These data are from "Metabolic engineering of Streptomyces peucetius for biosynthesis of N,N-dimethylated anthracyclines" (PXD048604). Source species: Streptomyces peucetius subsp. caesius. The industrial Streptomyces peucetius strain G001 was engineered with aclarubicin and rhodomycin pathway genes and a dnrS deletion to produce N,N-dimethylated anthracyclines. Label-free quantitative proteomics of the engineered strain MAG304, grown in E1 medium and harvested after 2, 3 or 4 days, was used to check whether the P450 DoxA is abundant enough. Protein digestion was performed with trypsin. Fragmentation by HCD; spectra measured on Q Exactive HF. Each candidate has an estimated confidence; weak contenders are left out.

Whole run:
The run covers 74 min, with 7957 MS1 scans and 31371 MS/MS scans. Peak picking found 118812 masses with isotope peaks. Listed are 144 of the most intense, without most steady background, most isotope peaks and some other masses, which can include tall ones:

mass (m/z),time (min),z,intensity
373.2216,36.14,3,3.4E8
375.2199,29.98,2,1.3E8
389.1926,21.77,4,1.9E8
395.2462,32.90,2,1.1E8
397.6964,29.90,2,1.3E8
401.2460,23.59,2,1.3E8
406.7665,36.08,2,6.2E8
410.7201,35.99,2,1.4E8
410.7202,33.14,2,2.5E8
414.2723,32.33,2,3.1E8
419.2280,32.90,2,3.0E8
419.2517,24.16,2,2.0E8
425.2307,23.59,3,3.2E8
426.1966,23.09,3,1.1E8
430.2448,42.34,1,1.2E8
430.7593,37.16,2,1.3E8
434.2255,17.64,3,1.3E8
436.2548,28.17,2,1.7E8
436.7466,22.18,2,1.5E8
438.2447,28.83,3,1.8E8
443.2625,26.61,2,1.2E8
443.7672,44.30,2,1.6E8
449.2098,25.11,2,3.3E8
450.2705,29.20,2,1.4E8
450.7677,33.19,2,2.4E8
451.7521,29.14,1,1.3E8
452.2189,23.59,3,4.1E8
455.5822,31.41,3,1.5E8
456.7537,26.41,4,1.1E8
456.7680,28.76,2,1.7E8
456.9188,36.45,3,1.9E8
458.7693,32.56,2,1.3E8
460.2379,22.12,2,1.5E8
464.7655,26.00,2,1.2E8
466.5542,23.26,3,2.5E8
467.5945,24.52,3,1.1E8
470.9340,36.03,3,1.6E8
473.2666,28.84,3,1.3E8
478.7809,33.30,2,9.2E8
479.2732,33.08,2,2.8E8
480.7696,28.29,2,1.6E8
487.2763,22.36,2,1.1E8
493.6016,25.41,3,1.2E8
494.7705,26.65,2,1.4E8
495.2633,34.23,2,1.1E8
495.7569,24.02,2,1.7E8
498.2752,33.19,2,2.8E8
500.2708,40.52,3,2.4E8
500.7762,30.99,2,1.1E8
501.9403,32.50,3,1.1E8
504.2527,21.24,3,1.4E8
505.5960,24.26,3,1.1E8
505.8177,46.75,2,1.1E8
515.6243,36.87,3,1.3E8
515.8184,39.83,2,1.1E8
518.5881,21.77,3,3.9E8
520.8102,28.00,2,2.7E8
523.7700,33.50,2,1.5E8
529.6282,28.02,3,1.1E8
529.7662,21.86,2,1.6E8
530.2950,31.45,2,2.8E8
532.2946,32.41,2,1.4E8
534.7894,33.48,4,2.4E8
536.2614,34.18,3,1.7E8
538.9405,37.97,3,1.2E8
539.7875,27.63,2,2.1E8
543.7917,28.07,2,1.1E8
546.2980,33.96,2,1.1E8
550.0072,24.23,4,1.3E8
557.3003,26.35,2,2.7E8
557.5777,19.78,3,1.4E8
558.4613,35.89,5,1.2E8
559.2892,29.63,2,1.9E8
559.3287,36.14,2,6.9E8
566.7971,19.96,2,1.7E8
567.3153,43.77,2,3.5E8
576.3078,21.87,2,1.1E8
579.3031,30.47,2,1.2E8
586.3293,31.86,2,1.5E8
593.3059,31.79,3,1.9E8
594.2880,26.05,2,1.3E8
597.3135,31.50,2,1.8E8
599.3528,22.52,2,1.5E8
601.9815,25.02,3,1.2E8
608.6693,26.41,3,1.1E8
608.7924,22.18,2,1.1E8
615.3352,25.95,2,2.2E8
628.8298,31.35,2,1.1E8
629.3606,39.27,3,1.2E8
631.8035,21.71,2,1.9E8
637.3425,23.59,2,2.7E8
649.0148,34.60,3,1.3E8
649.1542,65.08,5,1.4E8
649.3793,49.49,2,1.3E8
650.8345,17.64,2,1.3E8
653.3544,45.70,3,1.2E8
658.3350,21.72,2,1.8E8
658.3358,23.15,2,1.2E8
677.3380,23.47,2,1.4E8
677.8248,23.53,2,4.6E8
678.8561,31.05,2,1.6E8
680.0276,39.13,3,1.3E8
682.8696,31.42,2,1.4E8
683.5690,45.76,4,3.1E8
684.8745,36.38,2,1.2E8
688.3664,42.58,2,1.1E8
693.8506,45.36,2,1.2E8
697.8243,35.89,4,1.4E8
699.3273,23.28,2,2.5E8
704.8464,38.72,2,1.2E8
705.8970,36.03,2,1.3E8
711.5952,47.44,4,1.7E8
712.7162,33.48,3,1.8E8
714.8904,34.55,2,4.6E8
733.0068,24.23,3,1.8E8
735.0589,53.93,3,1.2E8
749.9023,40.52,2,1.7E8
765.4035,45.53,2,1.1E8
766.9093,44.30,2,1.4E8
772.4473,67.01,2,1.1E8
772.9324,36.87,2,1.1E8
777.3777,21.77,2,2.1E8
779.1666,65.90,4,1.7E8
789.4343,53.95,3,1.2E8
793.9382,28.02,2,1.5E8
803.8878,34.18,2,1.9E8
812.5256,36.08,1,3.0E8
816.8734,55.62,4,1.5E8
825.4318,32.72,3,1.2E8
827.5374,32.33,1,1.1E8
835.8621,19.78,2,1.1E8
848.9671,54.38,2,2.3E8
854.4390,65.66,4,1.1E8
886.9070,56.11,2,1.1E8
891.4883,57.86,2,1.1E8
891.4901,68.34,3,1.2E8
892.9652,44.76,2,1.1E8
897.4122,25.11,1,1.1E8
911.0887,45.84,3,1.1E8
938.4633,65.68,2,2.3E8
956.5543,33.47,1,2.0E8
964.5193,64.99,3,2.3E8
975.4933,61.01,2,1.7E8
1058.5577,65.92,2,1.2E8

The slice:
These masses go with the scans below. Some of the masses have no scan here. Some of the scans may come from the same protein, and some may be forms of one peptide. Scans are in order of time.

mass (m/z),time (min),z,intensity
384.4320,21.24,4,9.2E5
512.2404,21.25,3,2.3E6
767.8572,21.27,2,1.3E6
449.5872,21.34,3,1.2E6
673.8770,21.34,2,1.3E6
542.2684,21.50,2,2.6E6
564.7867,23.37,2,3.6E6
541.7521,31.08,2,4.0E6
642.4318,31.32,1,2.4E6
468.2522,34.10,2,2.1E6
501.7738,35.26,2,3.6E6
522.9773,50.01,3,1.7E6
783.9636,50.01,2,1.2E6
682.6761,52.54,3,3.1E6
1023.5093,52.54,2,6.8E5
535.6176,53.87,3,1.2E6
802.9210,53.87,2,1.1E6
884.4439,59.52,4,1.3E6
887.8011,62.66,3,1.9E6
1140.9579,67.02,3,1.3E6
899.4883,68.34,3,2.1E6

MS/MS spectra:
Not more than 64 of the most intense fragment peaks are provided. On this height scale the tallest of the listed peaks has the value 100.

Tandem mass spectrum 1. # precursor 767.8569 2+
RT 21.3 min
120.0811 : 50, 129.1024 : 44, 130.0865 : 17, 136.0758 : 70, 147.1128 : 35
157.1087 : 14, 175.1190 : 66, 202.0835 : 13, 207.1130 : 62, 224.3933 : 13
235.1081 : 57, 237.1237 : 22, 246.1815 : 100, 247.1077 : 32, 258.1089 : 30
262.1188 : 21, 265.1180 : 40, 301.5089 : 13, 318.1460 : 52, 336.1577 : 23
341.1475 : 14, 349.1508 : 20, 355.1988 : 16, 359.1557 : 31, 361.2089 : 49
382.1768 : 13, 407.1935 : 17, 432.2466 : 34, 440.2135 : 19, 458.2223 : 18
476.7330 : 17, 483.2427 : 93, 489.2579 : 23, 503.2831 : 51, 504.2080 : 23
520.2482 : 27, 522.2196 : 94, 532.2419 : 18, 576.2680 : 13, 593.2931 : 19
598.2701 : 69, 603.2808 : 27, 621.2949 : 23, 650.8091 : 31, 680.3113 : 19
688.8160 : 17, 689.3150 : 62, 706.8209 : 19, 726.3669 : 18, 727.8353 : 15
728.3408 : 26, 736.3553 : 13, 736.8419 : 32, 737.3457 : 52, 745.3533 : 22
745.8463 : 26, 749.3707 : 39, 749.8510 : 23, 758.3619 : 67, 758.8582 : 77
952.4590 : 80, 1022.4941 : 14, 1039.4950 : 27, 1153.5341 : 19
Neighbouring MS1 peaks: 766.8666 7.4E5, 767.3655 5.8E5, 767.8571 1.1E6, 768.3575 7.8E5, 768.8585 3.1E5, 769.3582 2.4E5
Possible peptides:
1. AYFNSPEKN[+0.9840]GNHR	almost certain, 99%
Ion assignments: imm. F 120.0811; imm. Y 136.0758; y1-H2O 157.1087; y1 175.1190; a2 207.1130; b2 235.1081; internal-FNS 349.1508; internal-PEK 355.1988; b3 382.1768; y8²⁺ 476.7330; y4 483.2427; y9²⁺ 520.2482; y5 598.2701; y11²⁺ 650.8091; b6 680.3113; y6 726.3669; prec-H2O²⁺ 758.8582; y8 952.4590; y9 1039.4950; y10 1153.5341

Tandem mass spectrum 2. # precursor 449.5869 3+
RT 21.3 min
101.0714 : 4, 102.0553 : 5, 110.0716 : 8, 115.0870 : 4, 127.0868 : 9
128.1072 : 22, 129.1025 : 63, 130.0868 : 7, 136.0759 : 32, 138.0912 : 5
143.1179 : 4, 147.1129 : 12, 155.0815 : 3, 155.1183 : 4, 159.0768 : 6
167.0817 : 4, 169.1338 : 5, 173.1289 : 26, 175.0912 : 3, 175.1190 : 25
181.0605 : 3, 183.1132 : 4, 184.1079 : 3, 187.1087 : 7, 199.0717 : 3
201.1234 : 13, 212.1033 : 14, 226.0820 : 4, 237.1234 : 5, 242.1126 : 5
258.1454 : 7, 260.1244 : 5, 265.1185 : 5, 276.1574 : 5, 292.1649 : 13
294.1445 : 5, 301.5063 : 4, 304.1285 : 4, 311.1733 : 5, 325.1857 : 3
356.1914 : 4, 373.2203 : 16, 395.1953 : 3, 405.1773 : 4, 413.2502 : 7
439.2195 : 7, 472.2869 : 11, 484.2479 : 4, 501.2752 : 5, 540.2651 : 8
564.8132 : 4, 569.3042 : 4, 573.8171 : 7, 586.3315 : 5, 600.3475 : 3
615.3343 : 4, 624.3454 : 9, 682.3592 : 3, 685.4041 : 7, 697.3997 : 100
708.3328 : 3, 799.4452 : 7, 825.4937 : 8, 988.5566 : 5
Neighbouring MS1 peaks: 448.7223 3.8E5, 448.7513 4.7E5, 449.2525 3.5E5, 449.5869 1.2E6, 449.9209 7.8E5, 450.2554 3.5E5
Possible peptides:
1. VTGTYKPVQPTR	almost certain, 99%
Ion assignments: imm. Q 101.0714; imm. Y 136.0759; internal-TG 159.0768; a2 173.1289; y1 175.1190; b2-H2O 183.1132; b2 201.1234; internal-TY-CO 237.1234; internal-TGT-H2O 242.1126; b3 258.1454; internal-TGT 260.1244; internal-TY 265.1185; y5-NH3²⁺ 292.1649; internal-PVQ 325.1857; y3-NH3 356.1914; y3 373.2203; y7²⁺ 413.2502; y4-NH3 484.2479; y4 501.2752; y10-H2O²⁺ 564.8132; y10²⁺ 573.8171; y5 600.3475; y11-H2O²⁺ 615.3343; y11²⁺ 624.3454; y6 697.3997; y7 825.4937; y8 988.5566

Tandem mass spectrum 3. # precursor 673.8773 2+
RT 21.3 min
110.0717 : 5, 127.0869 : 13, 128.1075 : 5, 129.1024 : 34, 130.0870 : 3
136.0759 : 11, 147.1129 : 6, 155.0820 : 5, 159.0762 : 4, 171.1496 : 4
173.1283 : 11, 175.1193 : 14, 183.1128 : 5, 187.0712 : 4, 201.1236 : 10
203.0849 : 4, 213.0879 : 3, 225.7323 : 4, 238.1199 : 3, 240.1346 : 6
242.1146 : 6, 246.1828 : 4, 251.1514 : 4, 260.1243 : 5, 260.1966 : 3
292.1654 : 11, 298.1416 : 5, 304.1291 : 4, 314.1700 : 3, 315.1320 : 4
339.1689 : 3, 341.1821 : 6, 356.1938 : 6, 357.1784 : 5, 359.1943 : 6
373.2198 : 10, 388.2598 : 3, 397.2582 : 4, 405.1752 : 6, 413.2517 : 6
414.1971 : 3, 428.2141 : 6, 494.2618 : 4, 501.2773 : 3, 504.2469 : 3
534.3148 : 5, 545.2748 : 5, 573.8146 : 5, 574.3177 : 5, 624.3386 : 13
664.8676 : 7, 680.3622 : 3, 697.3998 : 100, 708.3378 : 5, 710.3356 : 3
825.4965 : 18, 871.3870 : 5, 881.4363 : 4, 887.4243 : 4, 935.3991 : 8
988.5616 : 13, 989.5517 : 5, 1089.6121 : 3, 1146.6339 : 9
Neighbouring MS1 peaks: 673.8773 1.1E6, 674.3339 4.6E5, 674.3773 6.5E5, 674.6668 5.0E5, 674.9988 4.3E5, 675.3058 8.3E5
Same neutral mass as scan 2, at another charge and at about the same time. Recurring here: scan 2's y3, y4, y6, y7, y7²⁺, y8, y10²⁺ and y11²⁺.
Possible peptides:
1. VTGTYKPVQPTR	almost certain, 99%
Ion assignments: imm. Y 136.0759; internal-TG 159.0762; a2 173.1283; y1 175.1193; b2-H2O 183.1128; b2 201.1236; b3-H2O 240.1346; internal-TGT-H2O 242.1146; internal-TGT 260.1243; internal-YK 292.1654; b4-H2O 341.1821; y3-NH3 356.1938; b4 359.1943; y3 373.2198; y7²⁺ 413.2517; y4 501.2773; b5-H2O 504.2469; y10²⁺ 573.8146; y10²⁺ iso1 574.3177; y11²⁺ 624.3386; prec-H2O²⁺ 664.8676; y6 697.3998; y7 825.4965; y8 988.5616; y9 1089.6121; y10 1146.6339

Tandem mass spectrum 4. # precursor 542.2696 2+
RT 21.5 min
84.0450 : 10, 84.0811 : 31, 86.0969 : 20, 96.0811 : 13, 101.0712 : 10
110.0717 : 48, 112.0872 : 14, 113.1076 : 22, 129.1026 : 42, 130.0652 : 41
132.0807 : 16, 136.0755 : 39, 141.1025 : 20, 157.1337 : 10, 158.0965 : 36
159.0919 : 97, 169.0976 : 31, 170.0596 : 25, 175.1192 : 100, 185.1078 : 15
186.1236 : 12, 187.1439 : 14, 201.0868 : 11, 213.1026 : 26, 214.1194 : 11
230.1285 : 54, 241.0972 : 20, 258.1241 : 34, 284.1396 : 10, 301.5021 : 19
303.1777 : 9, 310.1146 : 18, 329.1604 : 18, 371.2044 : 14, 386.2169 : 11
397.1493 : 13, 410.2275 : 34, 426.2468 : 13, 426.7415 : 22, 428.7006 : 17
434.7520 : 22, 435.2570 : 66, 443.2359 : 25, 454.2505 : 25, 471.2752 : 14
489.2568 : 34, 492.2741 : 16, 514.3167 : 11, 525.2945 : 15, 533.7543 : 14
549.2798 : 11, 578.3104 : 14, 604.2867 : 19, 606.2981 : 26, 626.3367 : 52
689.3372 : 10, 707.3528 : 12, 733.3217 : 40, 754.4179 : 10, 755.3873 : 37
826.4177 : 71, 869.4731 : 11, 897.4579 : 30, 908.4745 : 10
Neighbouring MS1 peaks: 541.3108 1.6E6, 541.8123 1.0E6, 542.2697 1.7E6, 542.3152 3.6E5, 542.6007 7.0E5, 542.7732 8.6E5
Possible peptides:
1. WAAETAAAHR	almost certain, 99%
Ion assignments: imm. E-H2O 84.0450; imm. H 110.0717; imm. R-NH3 112.0872; imm. W 159.0919; y1 175.1192; internal-AAA 214.1194; a2 230.1285; b2 258.1241; b3 329.1604; y4 454.2505; y5 525.2945; prec-NH3²⁺ 533.7543; y6 626.3367; y7 755.3873; y8 826.4177; y9 897.4579

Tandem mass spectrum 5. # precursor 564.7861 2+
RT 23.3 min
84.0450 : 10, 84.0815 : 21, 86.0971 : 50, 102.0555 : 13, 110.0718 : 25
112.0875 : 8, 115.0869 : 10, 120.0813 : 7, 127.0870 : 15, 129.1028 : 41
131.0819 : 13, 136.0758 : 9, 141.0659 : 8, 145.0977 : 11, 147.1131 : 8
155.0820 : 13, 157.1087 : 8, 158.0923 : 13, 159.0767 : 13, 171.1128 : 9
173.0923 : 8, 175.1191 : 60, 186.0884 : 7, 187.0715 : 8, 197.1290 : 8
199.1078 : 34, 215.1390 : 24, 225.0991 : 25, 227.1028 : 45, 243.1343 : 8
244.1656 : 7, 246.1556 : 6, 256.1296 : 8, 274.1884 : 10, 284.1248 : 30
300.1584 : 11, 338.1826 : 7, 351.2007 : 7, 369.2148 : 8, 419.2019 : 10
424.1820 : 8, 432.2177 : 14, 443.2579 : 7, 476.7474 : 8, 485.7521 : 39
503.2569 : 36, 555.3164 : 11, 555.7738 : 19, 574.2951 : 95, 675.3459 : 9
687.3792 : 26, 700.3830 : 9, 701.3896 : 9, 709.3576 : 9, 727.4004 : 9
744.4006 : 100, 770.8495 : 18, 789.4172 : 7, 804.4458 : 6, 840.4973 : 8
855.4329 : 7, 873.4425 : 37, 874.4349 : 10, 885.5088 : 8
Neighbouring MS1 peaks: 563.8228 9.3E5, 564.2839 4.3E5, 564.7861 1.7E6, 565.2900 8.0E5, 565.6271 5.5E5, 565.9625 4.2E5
Possible peptides:
1. TGPEGIAAQER	almost certain, 99%
Ion assignments: imm. E-H2O 84.0450; imm. L/I 86.0971; imm. E 102.0555; imm. R-NH3 112.0875; internal-GP-CO 127.0870; a2 131.0819; b2-H2O 141.0659; internal-GP 155.0820; y1-H2O 157.1087; y1-NH3 158.0923; b2 159.0767; internal-GI 171.1128; y1 175.1191; internal-EG 187.0715; internal-PE-CO 199.1078; internal-PE 227.1028; b3 256.1296; internal-GPE 284.1248; internal-EGI 300.1584; b5-H2O 424.1820; y3 432.2177; y9-H2O²⁺ 476.7474; y9²⁺ 485.7521; y4 503.2569; y5 574.2951; y6 687.3792; y7 744.4006; y8-H2O 855.4329; y8 873.4425

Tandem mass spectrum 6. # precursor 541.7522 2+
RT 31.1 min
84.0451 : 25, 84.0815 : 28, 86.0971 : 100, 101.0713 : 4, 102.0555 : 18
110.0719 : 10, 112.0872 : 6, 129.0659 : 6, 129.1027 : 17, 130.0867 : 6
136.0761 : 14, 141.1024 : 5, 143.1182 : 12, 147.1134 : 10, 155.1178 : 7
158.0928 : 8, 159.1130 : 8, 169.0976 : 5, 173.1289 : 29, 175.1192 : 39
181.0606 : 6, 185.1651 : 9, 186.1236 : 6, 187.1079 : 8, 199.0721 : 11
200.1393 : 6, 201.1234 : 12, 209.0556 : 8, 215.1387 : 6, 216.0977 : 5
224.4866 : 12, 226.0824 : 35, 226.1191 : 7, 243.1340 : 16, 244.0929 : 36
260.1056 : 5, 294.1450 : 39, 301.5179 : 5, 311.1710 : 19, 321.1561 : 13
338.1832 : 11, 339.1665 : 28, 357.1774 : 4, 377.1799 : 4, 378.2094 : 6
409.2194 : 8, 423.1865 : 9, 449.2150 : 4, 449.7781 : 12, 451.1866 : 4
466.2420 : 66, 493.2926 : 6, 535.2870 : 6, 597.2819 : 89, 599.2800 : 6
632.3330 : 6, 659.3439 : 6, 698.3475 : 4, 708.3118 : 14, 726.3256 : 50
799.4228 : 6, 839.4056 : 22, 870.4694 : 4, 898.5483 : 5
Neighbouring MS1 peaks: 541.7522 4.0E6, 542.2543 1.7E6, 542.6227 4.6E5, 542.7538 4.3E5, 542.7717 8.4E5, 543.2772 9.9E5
Possible peptides:
1. ENLEMGAYR	almost certain, 99%
Ion assignments: imm. E-H2O 84.0451; imm. L/I 86.0971; internal-GA-CO 101.0713; a1 102.0555; imm. R-NH3 112.0872; internal-GA 129.0659; imm. Y 136.0761; y1-NH3 158.0928; y1 175.1192; internal-LE-CO 215.1387; a2 216.0977; b2-H2O 226.0824; internal-LE 243.1340; b2 244.0929; internal-MGA 260.1056; y2-NH3 321.1561; y2 338.1832; b3-H2O 339.1665; b3 357.1774; y3 409.2194; y4-NH3 449.2150; y4 466.2420; y5 597.2819; y6-H2O 708.3118; y6 726.3256; y7 839.4056

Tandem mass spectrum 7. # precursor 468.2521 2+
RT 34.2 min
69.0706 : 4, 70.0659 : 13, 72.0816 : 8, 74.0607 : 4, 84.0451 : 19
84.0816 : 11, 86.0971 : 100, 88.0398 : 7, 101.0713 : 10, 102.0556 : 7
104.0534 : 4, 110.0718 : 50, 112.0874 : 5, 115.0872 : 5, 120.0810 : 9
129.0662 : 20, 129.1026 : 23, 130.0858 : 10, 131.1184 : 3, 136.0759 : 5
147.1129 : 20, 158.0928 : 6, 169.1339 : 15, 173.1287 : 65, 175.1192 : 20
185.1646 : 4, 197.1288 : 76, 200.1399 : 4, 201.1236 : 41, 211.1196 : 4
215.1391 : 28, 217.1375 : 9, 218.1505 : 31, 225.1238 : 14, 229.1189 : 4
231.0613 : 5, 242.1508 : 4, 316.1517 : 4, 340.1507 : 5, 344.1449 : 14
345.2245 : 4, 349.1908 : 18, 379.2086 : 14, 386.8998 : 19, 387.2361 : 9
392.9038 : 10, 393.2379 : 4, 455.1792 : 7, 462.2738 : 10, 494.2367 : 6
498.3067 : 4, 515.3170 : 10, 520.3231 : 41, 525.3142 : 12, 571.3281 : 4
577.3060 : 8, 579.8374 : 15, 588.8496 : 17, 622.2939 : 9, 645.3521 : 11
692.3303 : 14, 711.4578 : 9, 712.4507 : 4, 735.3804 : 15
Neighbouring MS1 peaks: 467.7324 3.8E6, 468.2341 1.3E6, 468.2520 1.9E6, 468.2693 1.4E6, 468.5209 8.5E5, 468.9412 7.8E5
Possible peptides:
1. TVLQDGFR	highly likely, 85%
Ion assignments: imm. V 72.0816; a1 74.0607; imm. Q-NH3 84.0451; imm. L/I 86.0971; imm. D 88.0398; imm. Q 101.0713; imm. R-NH3 112.0874; imm. F 120.0810; y1-NH3 158.0928; a2 173.1287; y1 175.1192; b2 201.1236; y3 379.2086; y4 494.2367; y5 622.2939; y6 735.3804

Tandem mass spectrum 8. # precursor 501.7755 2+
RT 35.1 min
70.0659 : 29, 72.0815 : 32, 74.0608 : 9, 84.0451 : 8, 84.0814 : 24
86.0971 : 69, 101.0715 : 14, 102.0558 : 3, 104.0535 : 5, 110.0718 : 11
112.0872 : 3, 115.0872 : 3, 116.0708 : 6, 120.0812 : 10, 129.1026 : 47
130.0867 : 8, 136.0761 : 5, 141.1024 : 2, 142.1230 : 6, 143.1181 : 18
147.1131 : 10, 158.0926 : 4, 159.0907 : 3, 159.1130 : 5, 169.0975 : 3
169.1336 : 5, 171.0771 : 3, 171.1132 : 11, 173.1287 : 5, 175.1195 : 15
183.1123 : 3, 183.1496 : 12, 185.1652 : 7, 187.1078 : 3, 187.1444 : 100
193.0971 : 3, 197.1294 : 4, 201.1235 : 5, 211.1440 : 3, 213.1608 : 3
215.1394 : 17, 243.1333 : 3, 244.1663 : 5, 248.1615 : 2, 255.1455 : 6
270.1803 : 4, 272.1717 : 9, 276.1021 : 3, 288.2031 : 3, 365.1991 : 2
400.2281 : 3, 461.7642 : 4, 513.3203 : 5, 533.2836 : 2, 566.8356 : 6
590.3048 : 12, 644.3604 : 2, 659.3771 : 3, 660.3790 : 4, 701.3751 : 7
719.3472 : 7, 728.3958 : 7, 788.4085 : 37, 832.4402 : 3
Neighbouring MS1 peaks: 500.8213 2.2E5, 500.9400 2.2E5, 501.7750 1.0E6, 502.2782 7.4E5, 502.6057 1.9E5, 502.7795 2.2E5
Possible peptides:
1. TISGMLQPR	almost certain, 99%
Ion assignments: imm. P 70.0659; a1 74.0608; imm. Q-NH3 84.0451; imm. L/I 86.0971; imm. Q 101.0715; imm. M 104.0535; imm. R-NH3 112.0872; y1-NH3 158.0926; internal-IS-CO 173.1287; y1 175.1195; internal-IS-H2O 183.1123; a2 187.1444; b2-H2O 197.1294; internal-IS 201.1235; b2 215.1394; y2-NH3 255.1455; y2 272.1717; internal-SGM 276.1021; y3 400.2281; y4 513.3203; y5 644.3604; y6 701.3751; y7 788.4085

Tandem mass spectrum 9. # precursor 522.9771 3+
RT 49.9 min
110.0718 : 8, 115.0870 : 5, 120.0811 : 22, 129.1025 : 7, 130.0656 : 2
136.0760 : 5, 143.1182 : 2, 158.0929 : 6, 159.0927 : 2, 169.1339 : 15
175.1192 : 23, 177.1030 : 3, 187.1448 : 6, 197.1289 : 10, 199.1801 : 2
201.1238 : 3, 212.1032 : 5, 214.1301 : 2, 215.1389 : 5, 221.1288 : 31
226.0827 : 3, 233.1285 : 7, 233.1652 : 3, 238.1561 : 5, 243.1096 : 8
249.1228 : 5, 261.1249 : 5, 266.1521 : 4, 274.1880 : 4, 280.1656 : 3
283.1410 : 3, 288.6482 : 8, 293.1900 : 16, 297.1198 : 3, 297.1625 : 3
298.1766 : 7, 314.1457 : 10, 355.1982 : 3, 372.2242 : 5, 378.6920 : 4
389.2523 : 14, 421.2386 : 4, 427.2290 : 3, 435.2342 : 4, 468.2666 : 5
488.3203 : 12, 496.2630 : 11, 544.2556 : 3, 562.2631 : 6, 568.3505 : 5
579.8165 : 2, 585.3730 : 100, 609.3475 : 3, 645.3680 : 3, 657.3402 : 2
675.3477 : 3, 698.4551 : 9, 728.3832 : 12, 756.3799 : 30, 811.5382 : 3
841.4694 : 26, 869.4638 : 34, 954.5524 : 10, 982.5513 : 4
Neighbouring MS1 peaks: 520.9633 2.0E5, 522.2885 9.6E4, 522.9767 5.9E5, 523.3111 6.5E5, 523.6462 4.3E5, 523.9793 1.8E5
Possible peptides:
1. GRPNAPYLIPVTLR	almost certain, 99%
Ion assignments: imm. Y 136.0760; y1-NH3 158.0929; internal-PV-CO 169.1339; y1 175.1192; internal-TL-CO 187.1448; internal-PV 197.1289; internal-VT 201.1238; internal-PN 212.1032; b2 214.1301; internal-TL 215.1389; internal-PY-CO 233.1285; internal-PY 261.1249; internal-PVT-H2O 280.1656; internal-PNA 283.1410; b6-NH3²⁺ 288.6482; y5²⁺ 293.1900; b6²⁺ 297.1625; internal-PVT 298.1766; y3-NH3 372.2242; b7²⁺ 378.6920; y3 389.2523; b8²⁺ 435.2342; a5 468.2666; y4 488.3203; b5 496.2630; y5-NH3 568.3505; y5 585.3730; y6 698.4551; a7 728.3832; b7 756.3799; y7 811.5382; a8 841.4694; b8 869.4638; a9 954.5524; b9 982.5513

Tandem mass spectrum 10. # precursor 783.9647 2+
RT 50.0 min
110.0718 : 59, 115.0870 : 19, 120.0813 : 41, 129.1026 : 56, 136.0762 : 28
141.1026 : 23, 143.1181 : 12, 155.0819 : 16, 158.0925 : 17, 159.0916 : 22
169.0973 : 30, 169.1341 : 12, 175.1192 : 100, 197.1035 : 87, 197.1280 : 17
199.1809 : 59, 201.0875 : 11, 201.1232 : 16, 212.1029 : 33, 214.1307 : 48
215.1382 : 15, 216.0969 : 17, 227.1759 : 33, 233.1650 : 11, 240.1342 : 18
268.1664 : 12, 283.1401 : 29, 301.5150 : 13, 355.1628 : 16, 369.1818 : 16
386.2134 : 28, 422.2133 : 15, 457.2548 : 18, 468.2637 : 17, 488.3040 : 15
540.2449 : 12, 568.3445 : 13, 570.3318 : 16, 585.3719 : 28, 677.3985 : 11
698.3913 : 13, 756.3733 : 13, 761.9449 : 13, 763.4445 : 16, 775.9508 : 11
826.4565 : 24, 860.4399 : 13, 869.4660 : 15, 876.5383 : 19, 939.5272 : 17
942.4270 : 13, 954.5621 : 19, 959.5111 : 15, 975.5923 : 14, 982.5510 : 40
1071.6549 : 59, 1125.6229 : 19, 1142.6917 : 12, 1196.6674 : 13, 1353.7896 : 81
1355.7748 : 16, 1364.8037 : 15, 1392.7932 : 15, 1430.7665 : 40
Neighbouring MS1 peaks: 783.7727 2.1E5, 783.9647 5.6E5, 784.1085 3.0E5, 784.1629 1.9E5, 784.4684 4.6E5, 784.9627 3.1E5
Same neutral mass as scan 9, at another charge and at about the same time. The peaks in common include that scan's b2, b7, b8, b9, y1 and y5.
Possible peptides:
1. GRPNAPYLIPVTLR	almost certain, 99%
Ion assignments: imm. Y 136.0762; y1-NH3 158.0925; y1 175.1192; b2-NH3 197.1035; b2 214.1307; internal-PNA 283.1401; y5-NH3 568.3445; y5 585.3719; y12²⁺ 677.3985; b7 756.3733; b8 869.4660; b9 982.5510; y9 1071.6549; y10 1142.6917; y12 1353.7896; a13 1364.8037; b13 1392.7932

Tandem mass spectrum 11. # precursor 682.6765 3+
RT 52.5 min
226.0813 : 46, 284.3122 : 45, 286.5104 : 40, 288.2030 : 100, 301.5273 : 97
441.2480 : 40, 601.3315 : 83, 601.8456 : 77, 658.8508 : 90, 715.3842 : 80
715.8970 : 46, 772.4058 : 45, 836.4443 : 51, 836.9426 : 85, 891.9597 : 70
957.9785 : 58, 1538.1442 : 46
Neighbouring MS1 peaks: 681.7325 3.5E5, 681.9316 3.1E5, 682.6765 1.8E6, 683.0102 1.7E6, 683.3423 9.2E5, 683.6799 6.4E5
Possible peptides:
1. MDQNQLDILWSEREIR	highly likely, 90%
Ion assignments: y2 288.2030; y9²⁺ 601.3315; y10²⁺ 658.8508; y11²⁺ 715.3842; y6-NH3 772.4058; y13²⁺ 836.4443; y13²⁺ iso1 836.9426; y14-NH3²⁺ 891.9597; y15²⁺ 957.9785

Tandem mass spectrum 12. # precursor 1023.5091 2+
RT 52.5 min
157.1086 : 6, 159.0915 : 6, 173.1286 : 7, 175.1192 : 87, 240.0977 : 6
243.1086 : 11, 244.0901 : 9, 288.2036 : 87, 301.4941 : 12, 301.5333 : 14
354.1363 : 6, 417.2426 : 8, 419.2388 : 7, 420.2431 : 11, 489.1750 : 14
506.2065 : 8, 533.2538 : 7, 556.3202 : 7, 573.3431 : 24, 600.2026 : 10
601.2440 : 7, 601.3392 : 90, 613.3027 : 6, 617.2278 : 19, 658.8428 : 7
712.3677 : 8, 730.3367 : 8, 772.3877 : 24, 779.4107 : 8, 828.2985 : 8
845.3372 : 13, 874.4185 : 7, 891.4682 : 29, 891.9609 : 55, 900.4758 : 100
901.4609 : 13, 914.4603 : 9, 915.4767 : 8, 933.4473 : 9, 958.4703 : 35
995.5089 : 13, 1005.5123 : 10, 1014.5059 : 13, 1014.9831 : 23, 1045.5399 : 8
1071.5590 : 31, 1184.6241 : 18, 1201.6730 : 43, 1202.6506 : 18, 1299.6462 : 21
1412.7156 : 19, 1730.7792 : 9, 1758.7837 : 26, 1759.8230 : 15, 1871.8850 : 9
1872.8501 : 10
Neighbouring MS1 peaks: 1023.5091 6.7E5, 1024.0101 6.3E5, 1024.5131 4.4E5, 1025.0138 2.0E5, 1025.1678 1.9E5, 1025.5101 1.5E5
Same neutral mass as scan 11, in a different charge state and at about the same time. Shared peaks include scan 11's y2, y9²⁺ and y10²⁺.
Possible peptides:
1. MDQNQLDILWSEREIR	almost certain, 99%
Ion assignments: y1-H2O 157.1086; imm. W 159.0915; y1 175.1192; internal-QN 243.1086; internal-DQ 244.0901; y2 288.2036; y3 417.2426; b4 489.1750; y4-NH3 556.3202; y4 573.3431; b5-NH3 600.2026; y9²⁺ 601.3392; b5 617.2278; y10²⁺ 658.8428; y6-NH3 772.3877; y12²⁺ 779.4107; b7-NH3 828.2985; b7 845.3372; y14-H2O²⁺ 891.4682; y14-NH3²⁺ 891.9609; y14²⁺ 900.4758; y7-NH3 958.4703; prec-H2O²⁺ 1014.5059; prec-NH3²⁺ 1014.9831; y8-NH3 1071.5590; y9-NH3 1184.6241; y9 1201.6730; y10-NH3 1299.6462; b14 1758.7837; b15 1871.8850

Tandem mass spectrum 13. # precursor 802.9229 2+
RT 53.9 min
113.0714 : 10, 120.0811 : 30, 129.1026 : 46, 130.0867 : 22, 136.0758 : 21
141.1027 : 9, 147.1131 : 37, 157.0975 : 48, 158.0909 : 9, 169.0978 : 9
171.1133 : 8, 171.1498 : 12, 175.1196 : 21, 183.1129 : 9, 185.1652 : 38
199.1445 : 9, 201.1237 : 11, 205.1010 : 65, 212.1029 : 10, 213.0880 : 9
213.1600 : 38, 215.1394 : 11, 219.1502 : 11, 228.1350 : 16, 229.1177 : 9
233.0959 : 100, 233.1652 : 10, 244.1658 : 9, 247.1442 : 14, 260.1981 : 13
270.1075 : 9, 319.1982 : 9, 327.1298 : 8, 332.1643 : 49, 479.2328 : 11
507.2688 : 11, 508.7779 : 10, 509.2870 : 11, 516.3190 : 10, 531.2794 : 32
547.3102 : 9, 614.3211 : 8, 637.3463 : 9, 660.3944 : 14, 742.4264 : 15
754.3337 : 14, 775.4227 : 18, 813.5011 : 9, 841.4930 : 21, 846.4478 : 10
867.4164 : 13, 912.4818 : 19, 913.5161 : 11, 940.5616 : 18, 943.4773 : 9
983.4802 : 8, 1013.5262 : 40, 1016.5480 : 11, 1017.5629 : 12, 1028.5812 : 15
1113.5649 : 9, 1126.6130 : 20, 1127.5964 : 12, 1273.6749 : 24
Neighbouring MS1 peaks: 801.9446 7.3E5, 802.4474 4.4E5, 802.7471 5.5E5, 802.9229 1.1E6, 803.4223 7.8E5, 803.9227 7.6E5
Possible peptides:
1. TMVFITHDLSEALK	almost certain, 99%
Ion assignments: imm. F 120.0811; y1-H2O 129.1026; y1-NH3 130.0867; y1 147.1131; internal-LS-H2O 183.1129; internal-LS 201.1237; a2 205.1010; internal-IT 215.1394; internal-VF-CO 219.1502; internal-DL 229.1177; b2 233.0959; internal-VF 247.1442; y2 260.1981; b3 332.1643; b4 479.2328; y9²⁺ 507.2688; y5 547.3102; y11²⁺ 637.3463; y6 660.3944; y7 775.4227; y8 912.4818; y9 1013.5262; y10 1126.6130; y11 1273.6749

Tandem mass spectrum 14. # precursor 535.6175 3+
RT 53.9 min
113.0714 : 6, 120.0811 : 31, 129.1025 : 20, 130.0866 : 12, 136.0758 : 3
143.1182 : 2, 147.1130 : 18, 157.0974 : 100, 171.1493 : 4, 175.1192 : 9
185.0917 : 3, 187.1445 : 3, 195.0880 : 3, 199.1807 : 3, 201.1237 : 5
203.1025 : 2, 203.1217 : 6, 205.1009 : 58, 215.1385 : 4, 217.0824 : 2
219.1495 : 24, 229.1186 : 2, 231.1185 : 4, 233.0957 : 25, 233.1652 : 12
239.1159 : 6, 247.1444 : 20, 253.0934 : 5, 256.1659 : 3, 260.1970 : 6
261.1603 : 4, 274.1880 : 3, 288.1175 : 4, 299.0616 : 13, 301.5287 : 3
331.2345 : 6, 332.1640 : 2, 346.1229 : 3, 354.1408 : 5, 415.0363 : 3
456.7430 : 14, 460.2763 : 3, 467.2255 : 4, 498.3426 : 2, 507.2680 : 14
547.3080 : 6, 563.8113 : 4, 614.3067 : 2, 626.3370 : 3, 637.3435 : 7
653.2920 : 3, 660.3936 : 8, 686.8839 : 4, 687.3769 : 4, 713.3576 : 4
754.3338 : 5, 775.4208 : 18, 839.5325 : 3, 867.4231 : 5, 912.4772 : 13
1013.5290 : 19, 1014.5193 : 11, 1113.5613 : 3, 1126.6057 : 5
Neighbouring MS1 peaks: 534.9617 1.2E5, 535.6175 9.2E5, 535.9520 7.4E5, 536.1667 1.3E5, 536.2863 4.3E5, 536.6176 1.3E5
Same neutral mass as scan 13, at another charge and at about the same time. Shared peaks include scan 13's y5, y6, y7, y8, y9, y9²⁺, y10 and y11²⁺.
Possible peptides:
1. TMVFITHDLSEALK	almost certain, 99%
Ion assignments: imm. F 120.0811; y1-H2O 129.1025; y1-NH3 130.0866; y1 147.1130; internal-IT-CO 187.1445; internal-LS 201.1237; internal-MV-CO 203.1217; a2 205.1009; internal-IT 215.1385; internal-SE 217.0824; internal-VF-CO 219.1495; internal-DL 229.1186; internal-MV 231.1185; b2 233.0957; internal-FI-CO 233.1652; internal-TH 239.1159; internal-VF 247.1444; internal-HD 253.0934; y2 260.1970; internal-FI 261.1603; internal-SEA 288.1175; y3 331.2345; b3 332.1640; internal-THD 354.1408; y8²⁺ 456.7430; y4 460.2763; internal-ITHD 467.2255; y9²⁺ 507.2680; y5 547.3080; y10²⁺ 563.8113; y11²⁺ 637.3435; y6 660.3936; y12²⁺ 686.8839; y7 775.4208; y8 912.4772; y9 1013.5290; y10 1126.6057

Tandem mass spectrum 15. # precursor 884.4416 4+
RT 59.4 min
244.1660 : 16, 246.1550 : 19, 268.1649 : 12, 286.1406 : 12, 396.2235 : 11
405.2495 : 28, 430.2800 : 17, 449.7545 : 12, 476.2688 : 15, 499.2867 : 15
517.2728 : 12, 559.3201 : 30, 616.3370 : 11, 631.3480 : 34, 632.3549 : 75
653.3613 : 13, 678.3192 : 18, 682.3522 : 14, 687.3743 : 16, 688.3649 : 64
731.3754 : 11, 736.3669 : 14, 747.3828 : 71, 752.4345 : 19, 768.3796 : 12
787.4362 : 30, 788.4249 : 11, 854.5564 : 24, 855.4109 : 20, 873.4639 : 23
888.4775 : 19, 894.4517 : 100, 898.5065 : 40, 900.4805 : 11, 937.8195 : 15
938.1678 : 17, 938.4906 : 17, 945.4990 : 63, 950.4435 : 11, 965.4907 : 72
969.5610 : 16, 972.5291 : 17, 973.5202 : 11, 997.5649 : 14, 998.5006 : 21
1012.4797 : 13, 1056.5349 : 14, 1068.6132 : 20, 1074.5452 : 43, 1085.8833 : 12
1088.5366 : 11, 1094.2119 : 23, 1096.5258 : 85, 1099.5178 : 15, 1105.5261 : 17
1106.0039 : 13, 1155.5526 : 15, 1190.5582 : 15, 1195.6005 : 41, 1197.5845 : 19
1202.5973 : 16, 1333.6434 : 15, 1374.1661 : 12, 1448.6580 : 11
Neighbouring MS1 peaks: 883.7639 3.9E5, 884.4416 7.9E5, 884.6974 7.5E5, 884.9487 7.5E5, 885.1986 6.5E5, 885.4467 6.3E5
Possible peptides:
1. SAPPPLPEPLGVAVADSHTHLDMQEGTVEEALAR	highly likely, 90%
Ion assignments: y2 246.1550; internal-PLG 268.1649; internal-VAD 286.1406; internal-PPPL 405.2495; y4 430.2800; y5 559.3201; internal-PPPLPE 631.3480; y6 688.3649; y7 787.4362; y8 888.4775; y9 945.4990; y18²⁺ 1012.4797; y10-H2O 1056.5349; y10 1074.5452; y20-H2O²⁺ 1096.5258; y20²⁺ 1105.5261; y22²⁺ 1190.5582; y11 1202.5973; y12 1333.6434; y13 1448.6580

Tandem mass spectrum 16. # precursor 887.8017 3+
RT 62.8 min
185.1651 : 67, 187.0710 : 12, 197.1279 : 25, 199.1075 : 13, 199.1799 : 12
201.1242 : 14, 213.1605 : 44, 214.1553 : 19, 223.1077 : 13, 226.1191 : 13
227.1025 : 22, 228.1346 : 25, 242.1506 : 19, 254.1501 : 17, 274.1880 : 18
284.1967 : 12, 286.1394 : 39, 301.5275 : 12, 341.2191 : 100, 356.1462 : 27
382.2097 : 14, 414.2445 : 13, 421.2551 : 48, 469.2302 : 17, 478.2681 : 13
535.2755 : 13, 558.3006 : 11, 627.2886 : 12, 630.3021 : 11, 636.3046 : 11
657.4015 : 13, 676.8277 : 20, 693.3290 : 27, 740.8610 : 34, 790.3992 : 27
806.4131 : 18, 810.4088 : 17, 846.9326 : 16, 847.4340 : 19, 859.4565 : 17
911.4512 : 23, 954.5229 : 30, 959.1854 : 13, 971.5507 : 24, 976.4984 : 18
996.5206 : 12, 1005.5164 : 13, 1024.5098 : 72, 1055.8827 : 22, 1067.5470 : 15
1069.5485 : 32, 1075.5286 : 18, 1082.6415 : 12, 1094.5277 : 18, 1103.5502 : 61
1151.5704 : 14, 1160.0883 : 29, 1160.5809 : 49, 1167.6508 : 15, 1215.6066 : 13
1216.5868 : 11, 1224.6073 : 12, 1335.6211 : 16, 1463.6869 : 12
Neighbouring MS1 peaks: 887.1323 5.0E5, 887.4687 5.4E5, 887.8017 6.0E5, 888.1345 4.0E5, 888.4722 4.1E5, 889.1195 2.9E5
Possible peptides:
1. IVQLGTPEEIVGAPADDYVRDFVR with an M+2 precursor	almost certain, 99%
Ion assignments: a2 185.1651; internal-AD 187.0710; internal-TP 199.1075; b2 213.1605; internal-QL-CO 214.1553; internal-GAP 226.1191; internal-PE 227.1025; internal-VQ 228.1346; internal-QL 242.1506; y2 274.1880; b3 341.2191; internal-PEE 356.1462; y3 421.2551; internal-PEEI 469.2302; y8²⁺ 535.2755; y11²⁺ 676.8277; y13²⁺ 740.8610; y14²⁺ 790.3992; y15²⁺ 846.9326; y15²⁺ iso1 847.4340; y16²⁺ 911.4512; y7 954.5229; y18²⁺ 1024.5098; y8 1069.5485; y20-H2O²⁺ 1094.5277; y20²⁺ 1103.5502; y21-NH3²⁺ 1151.5704; y21²⁺ 1160.0883; y21²⁺ iso1 1160.5809; y22-NH3²⁺ 1215.6066; y11-NH3 1335.6211; y13-NH3 1463.6869

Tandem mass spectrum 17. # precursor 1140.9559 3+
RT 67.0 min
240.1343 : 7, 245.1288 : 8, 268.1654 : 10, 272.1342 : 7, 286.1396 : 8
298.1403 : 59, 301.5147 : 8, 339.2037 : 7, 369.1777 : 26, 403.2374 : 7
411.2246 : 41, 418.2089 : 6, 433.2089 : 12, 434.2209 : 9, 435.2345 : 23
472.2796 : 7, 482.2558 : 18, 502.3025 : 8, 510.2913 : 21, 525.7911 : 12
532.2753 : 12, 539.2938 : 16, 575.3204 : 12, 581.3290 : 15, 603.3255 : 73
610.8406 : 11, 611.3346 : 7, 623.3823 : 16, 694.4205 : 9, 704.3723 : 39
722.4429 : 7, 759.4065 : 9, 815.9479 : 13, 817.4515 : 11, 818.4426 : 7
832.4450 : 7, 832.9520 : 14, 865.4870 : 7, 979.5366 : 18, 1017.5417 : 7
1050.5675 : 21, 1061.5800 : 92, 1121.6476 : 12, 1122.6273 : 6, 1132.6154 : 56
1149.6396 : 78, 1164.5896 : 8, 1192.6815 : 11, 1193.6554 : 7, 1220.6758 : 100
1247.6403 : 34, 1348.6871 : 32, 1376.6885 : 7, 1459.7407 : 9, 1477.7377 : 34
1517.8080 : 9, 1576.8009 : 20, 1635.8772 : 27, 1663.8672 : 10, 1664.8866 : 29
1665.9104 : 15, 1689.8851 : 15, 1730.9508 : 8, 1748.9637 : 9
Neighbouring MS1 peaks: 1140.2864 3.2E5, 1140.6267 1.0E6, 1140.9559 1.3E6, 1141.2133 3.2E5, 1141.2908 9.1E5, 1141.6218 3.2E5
Possible peptides:
1. NAQPLRDALAVAPAELVLVETDAPFLTPAPYR with an M+2 precursor	almost certain, 99%
Ion assignments: internal-APA 240.1343; y4-NH3²⁺ 245.1288; internal-VAP 268.1654; internal-RD 272.1342; internal-PAE 298.1403; internal-QPL 339.2037; internal-APAE 369.1777; internal-PAEL 411.2246; y3-NH3 418.2089; y3 435.2345; internal-PAELV 510.2913; b10²⁺ 525.7911; b11²⁺ 575.3204; y5 603.3255; b12²⁺ 610.8406; y6 704.3723; b15²⁺ 759.4065; b16²⁺ 815.9479; y7 817.4515; b17²⁺ 865.4870; b9 979.5366; b10 1050.5675; y9 1061.5800; a11 1121.6476; y10 1132.6154; b11 1149.6396; a12 1192.6815; b12 1220.6758; y11 1247.6403; y12 1348.6871; y13 1477.7377; b15 1517.8080; y14 1576.8009; y15 1689.8851

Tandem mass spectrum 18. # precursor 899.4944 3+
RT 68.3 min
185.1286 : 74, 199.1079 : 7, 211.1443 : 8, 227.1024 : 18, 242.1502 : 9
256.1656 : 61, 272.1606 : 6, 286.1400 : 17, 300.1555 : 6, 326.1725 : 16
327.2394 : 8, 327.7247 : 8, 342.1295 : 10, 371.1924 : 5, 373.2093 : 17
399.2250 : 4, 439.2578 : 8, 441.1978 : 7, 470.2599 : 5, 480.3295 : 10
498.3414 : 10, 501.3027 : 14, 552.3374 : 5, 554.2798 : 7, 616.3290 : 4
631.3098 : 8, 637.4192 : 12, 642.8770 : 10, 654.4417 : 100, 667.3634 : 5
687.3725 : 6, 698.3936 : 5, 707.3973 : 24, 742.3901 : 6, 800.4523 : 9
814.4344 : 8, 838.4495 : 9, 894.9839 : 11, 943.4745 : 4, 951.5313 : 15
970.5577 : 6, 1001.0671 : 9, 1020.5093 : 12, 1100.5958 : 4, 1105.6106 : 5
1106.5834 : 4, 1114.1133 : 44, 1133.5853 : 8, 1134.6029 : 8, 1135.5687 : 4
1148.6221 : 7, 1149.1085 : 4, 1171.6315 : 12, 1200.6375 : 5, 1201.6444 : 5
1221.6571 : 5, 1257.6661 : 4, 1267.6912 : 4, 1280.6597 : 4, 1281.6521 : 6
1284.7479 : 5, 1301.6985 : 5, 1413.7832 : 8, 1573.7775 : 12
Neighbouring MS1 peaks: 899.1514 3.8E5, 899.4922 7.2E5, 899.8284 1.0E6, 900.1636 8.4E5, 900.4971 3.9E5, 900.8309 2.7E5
Possible peptides:
1. ALAVDPEVLLFDEPFSALDPLIRR	highly likely, 90%
Ion assignments: b2 185.1286; internal-PE-CO 199.1079; internal-PL 211.1443; internal-PE 227.1024; b3 256.1656; internal-SAL 272.1606; internal-AVD 286.1400; internal-ALD 300.1555; internal-PEV 326.1725; y5²⁺ 327.7247; internal-DPE 342.1295; internal-LAVD 399.2250; internal-PEVL 439.2578; internal-VDPE 441.1978; b5 470.2599; internal-PLIR 480.3295; internal-PEVLL 552.3374; internal-PFSALD 631.3098; y5-NH3 637.4192; y11²⁺ 642.8770; y5 654.4417; y12-H2O²⁺ 698.3936; y12²⁺ 707.3973; y14²⁺ 838.4495; y15²⁺ 894.9839; y16²⁺ 951.5313; y17²⁺ 1001.0671; y19-NH3²⁺ 1105.6106; y19²⁺ 1114.1133; y20²⁺ 1171.6315; y11 1284.7479; y12 1413.7832

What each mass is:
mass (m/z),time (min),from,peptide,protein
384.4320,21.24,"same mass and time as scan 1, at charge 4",AYFNSPEKN[+0.9840]GNHR,-
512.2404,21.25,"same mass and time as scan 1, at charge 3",AYFNSPEKN[+0.9840]GNHR,-
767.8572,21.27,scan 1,AYFNSPEKN[+0.9840]GNHR,-
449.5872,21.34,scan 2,VTGTYKPVQPTR,-
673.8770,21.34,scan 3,VTGTYKPVQPTR,-
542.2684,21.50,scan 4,WAAETAAAHR,TatD family hydrolase (A0ABY6I6F9)
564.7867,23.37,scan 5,TGPEGIAAQER,TatD family hydrolase (A0ABY6I6F9)
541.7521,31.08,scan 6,ENLEMGAYR,ABC transporter ATP-binding protein (A0ABY6I3J0)
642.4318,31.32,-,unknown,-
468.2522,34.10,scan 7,TVLQDGFR,-
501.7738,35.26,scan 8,TISGMLQPR,ABC transporter ATP-binding protein (A0ABY6I3J0)
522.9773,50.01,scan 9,GRPNAPYLIPVTLR,TatD family hydrolase (A0ABY6I6F9)
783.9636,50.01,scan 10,GRPNAPYLIPVTLR,TatD family hydrolase (A0ABY6I6F9)
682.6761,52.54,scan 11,MDQNQLDILWSEREIR,-
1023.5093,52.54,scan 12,MDQNQLDILWSEREIR,-
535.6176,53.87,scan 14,TMVFITHDLSEALK,Glycine betaine/L-proline ABC transporter ATP-binding protein (A0ABY6IDD2)
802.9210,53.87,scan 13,TMVFITHDLSEALK,Glycine betaine/L-proline ABC transporter ATP-binding protein (A0ABY6IDD2)
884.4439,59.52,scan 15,SAPPPLPEPLGVAVADSHTHLDMQEGTVEEALAR,TatD family hydrolase (A0ABY6I6F9)
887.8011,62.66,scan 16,IVQLGTPEEIVGAPADDYVRDFVR with an M+2 precursor,Glycine betaine/L-proline ABC transporter ATP-binding protein (A0ABY6IDD2)
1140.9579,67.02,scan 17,NAQPLRDALAVAPAELVLVETDAPFLTPAPYR with an M+2 precursor,TatD family hydrolase (A0ABY6I6F9)
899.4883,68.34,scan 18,ALAVDPEVLLFDEPFSALDPLIRR,Glycine betaine/L-proline ABC transporter ATP-binding protein (A0ABY6IDD2)

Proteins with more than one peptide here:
- Scans 4, 5, 9, 10, 15 and 17: 5 peptides of TatD family hydrolase (OGH68_14575, A0ABY6I6F9). These scans cover residues 5-38, 59-68, 145-155 and 227-272 of its 299 residues.
- Scans 6 and 8: 2 peptides of ABC transporter ATP-binding protein (OGH68_08655, A0ABY6I3J0). These scans cover residues 66-74 and 115-123 of its 255 residues.
- Scans 13, 14, 16 and 18: 3 peptides of Glycine betaine/L-proline ABC transporter ATP-binding protein (OGH68_22455, A0ABY6IDD2). These scans cover residues 242-265, 281-294 and 307-330 of its 410 residues.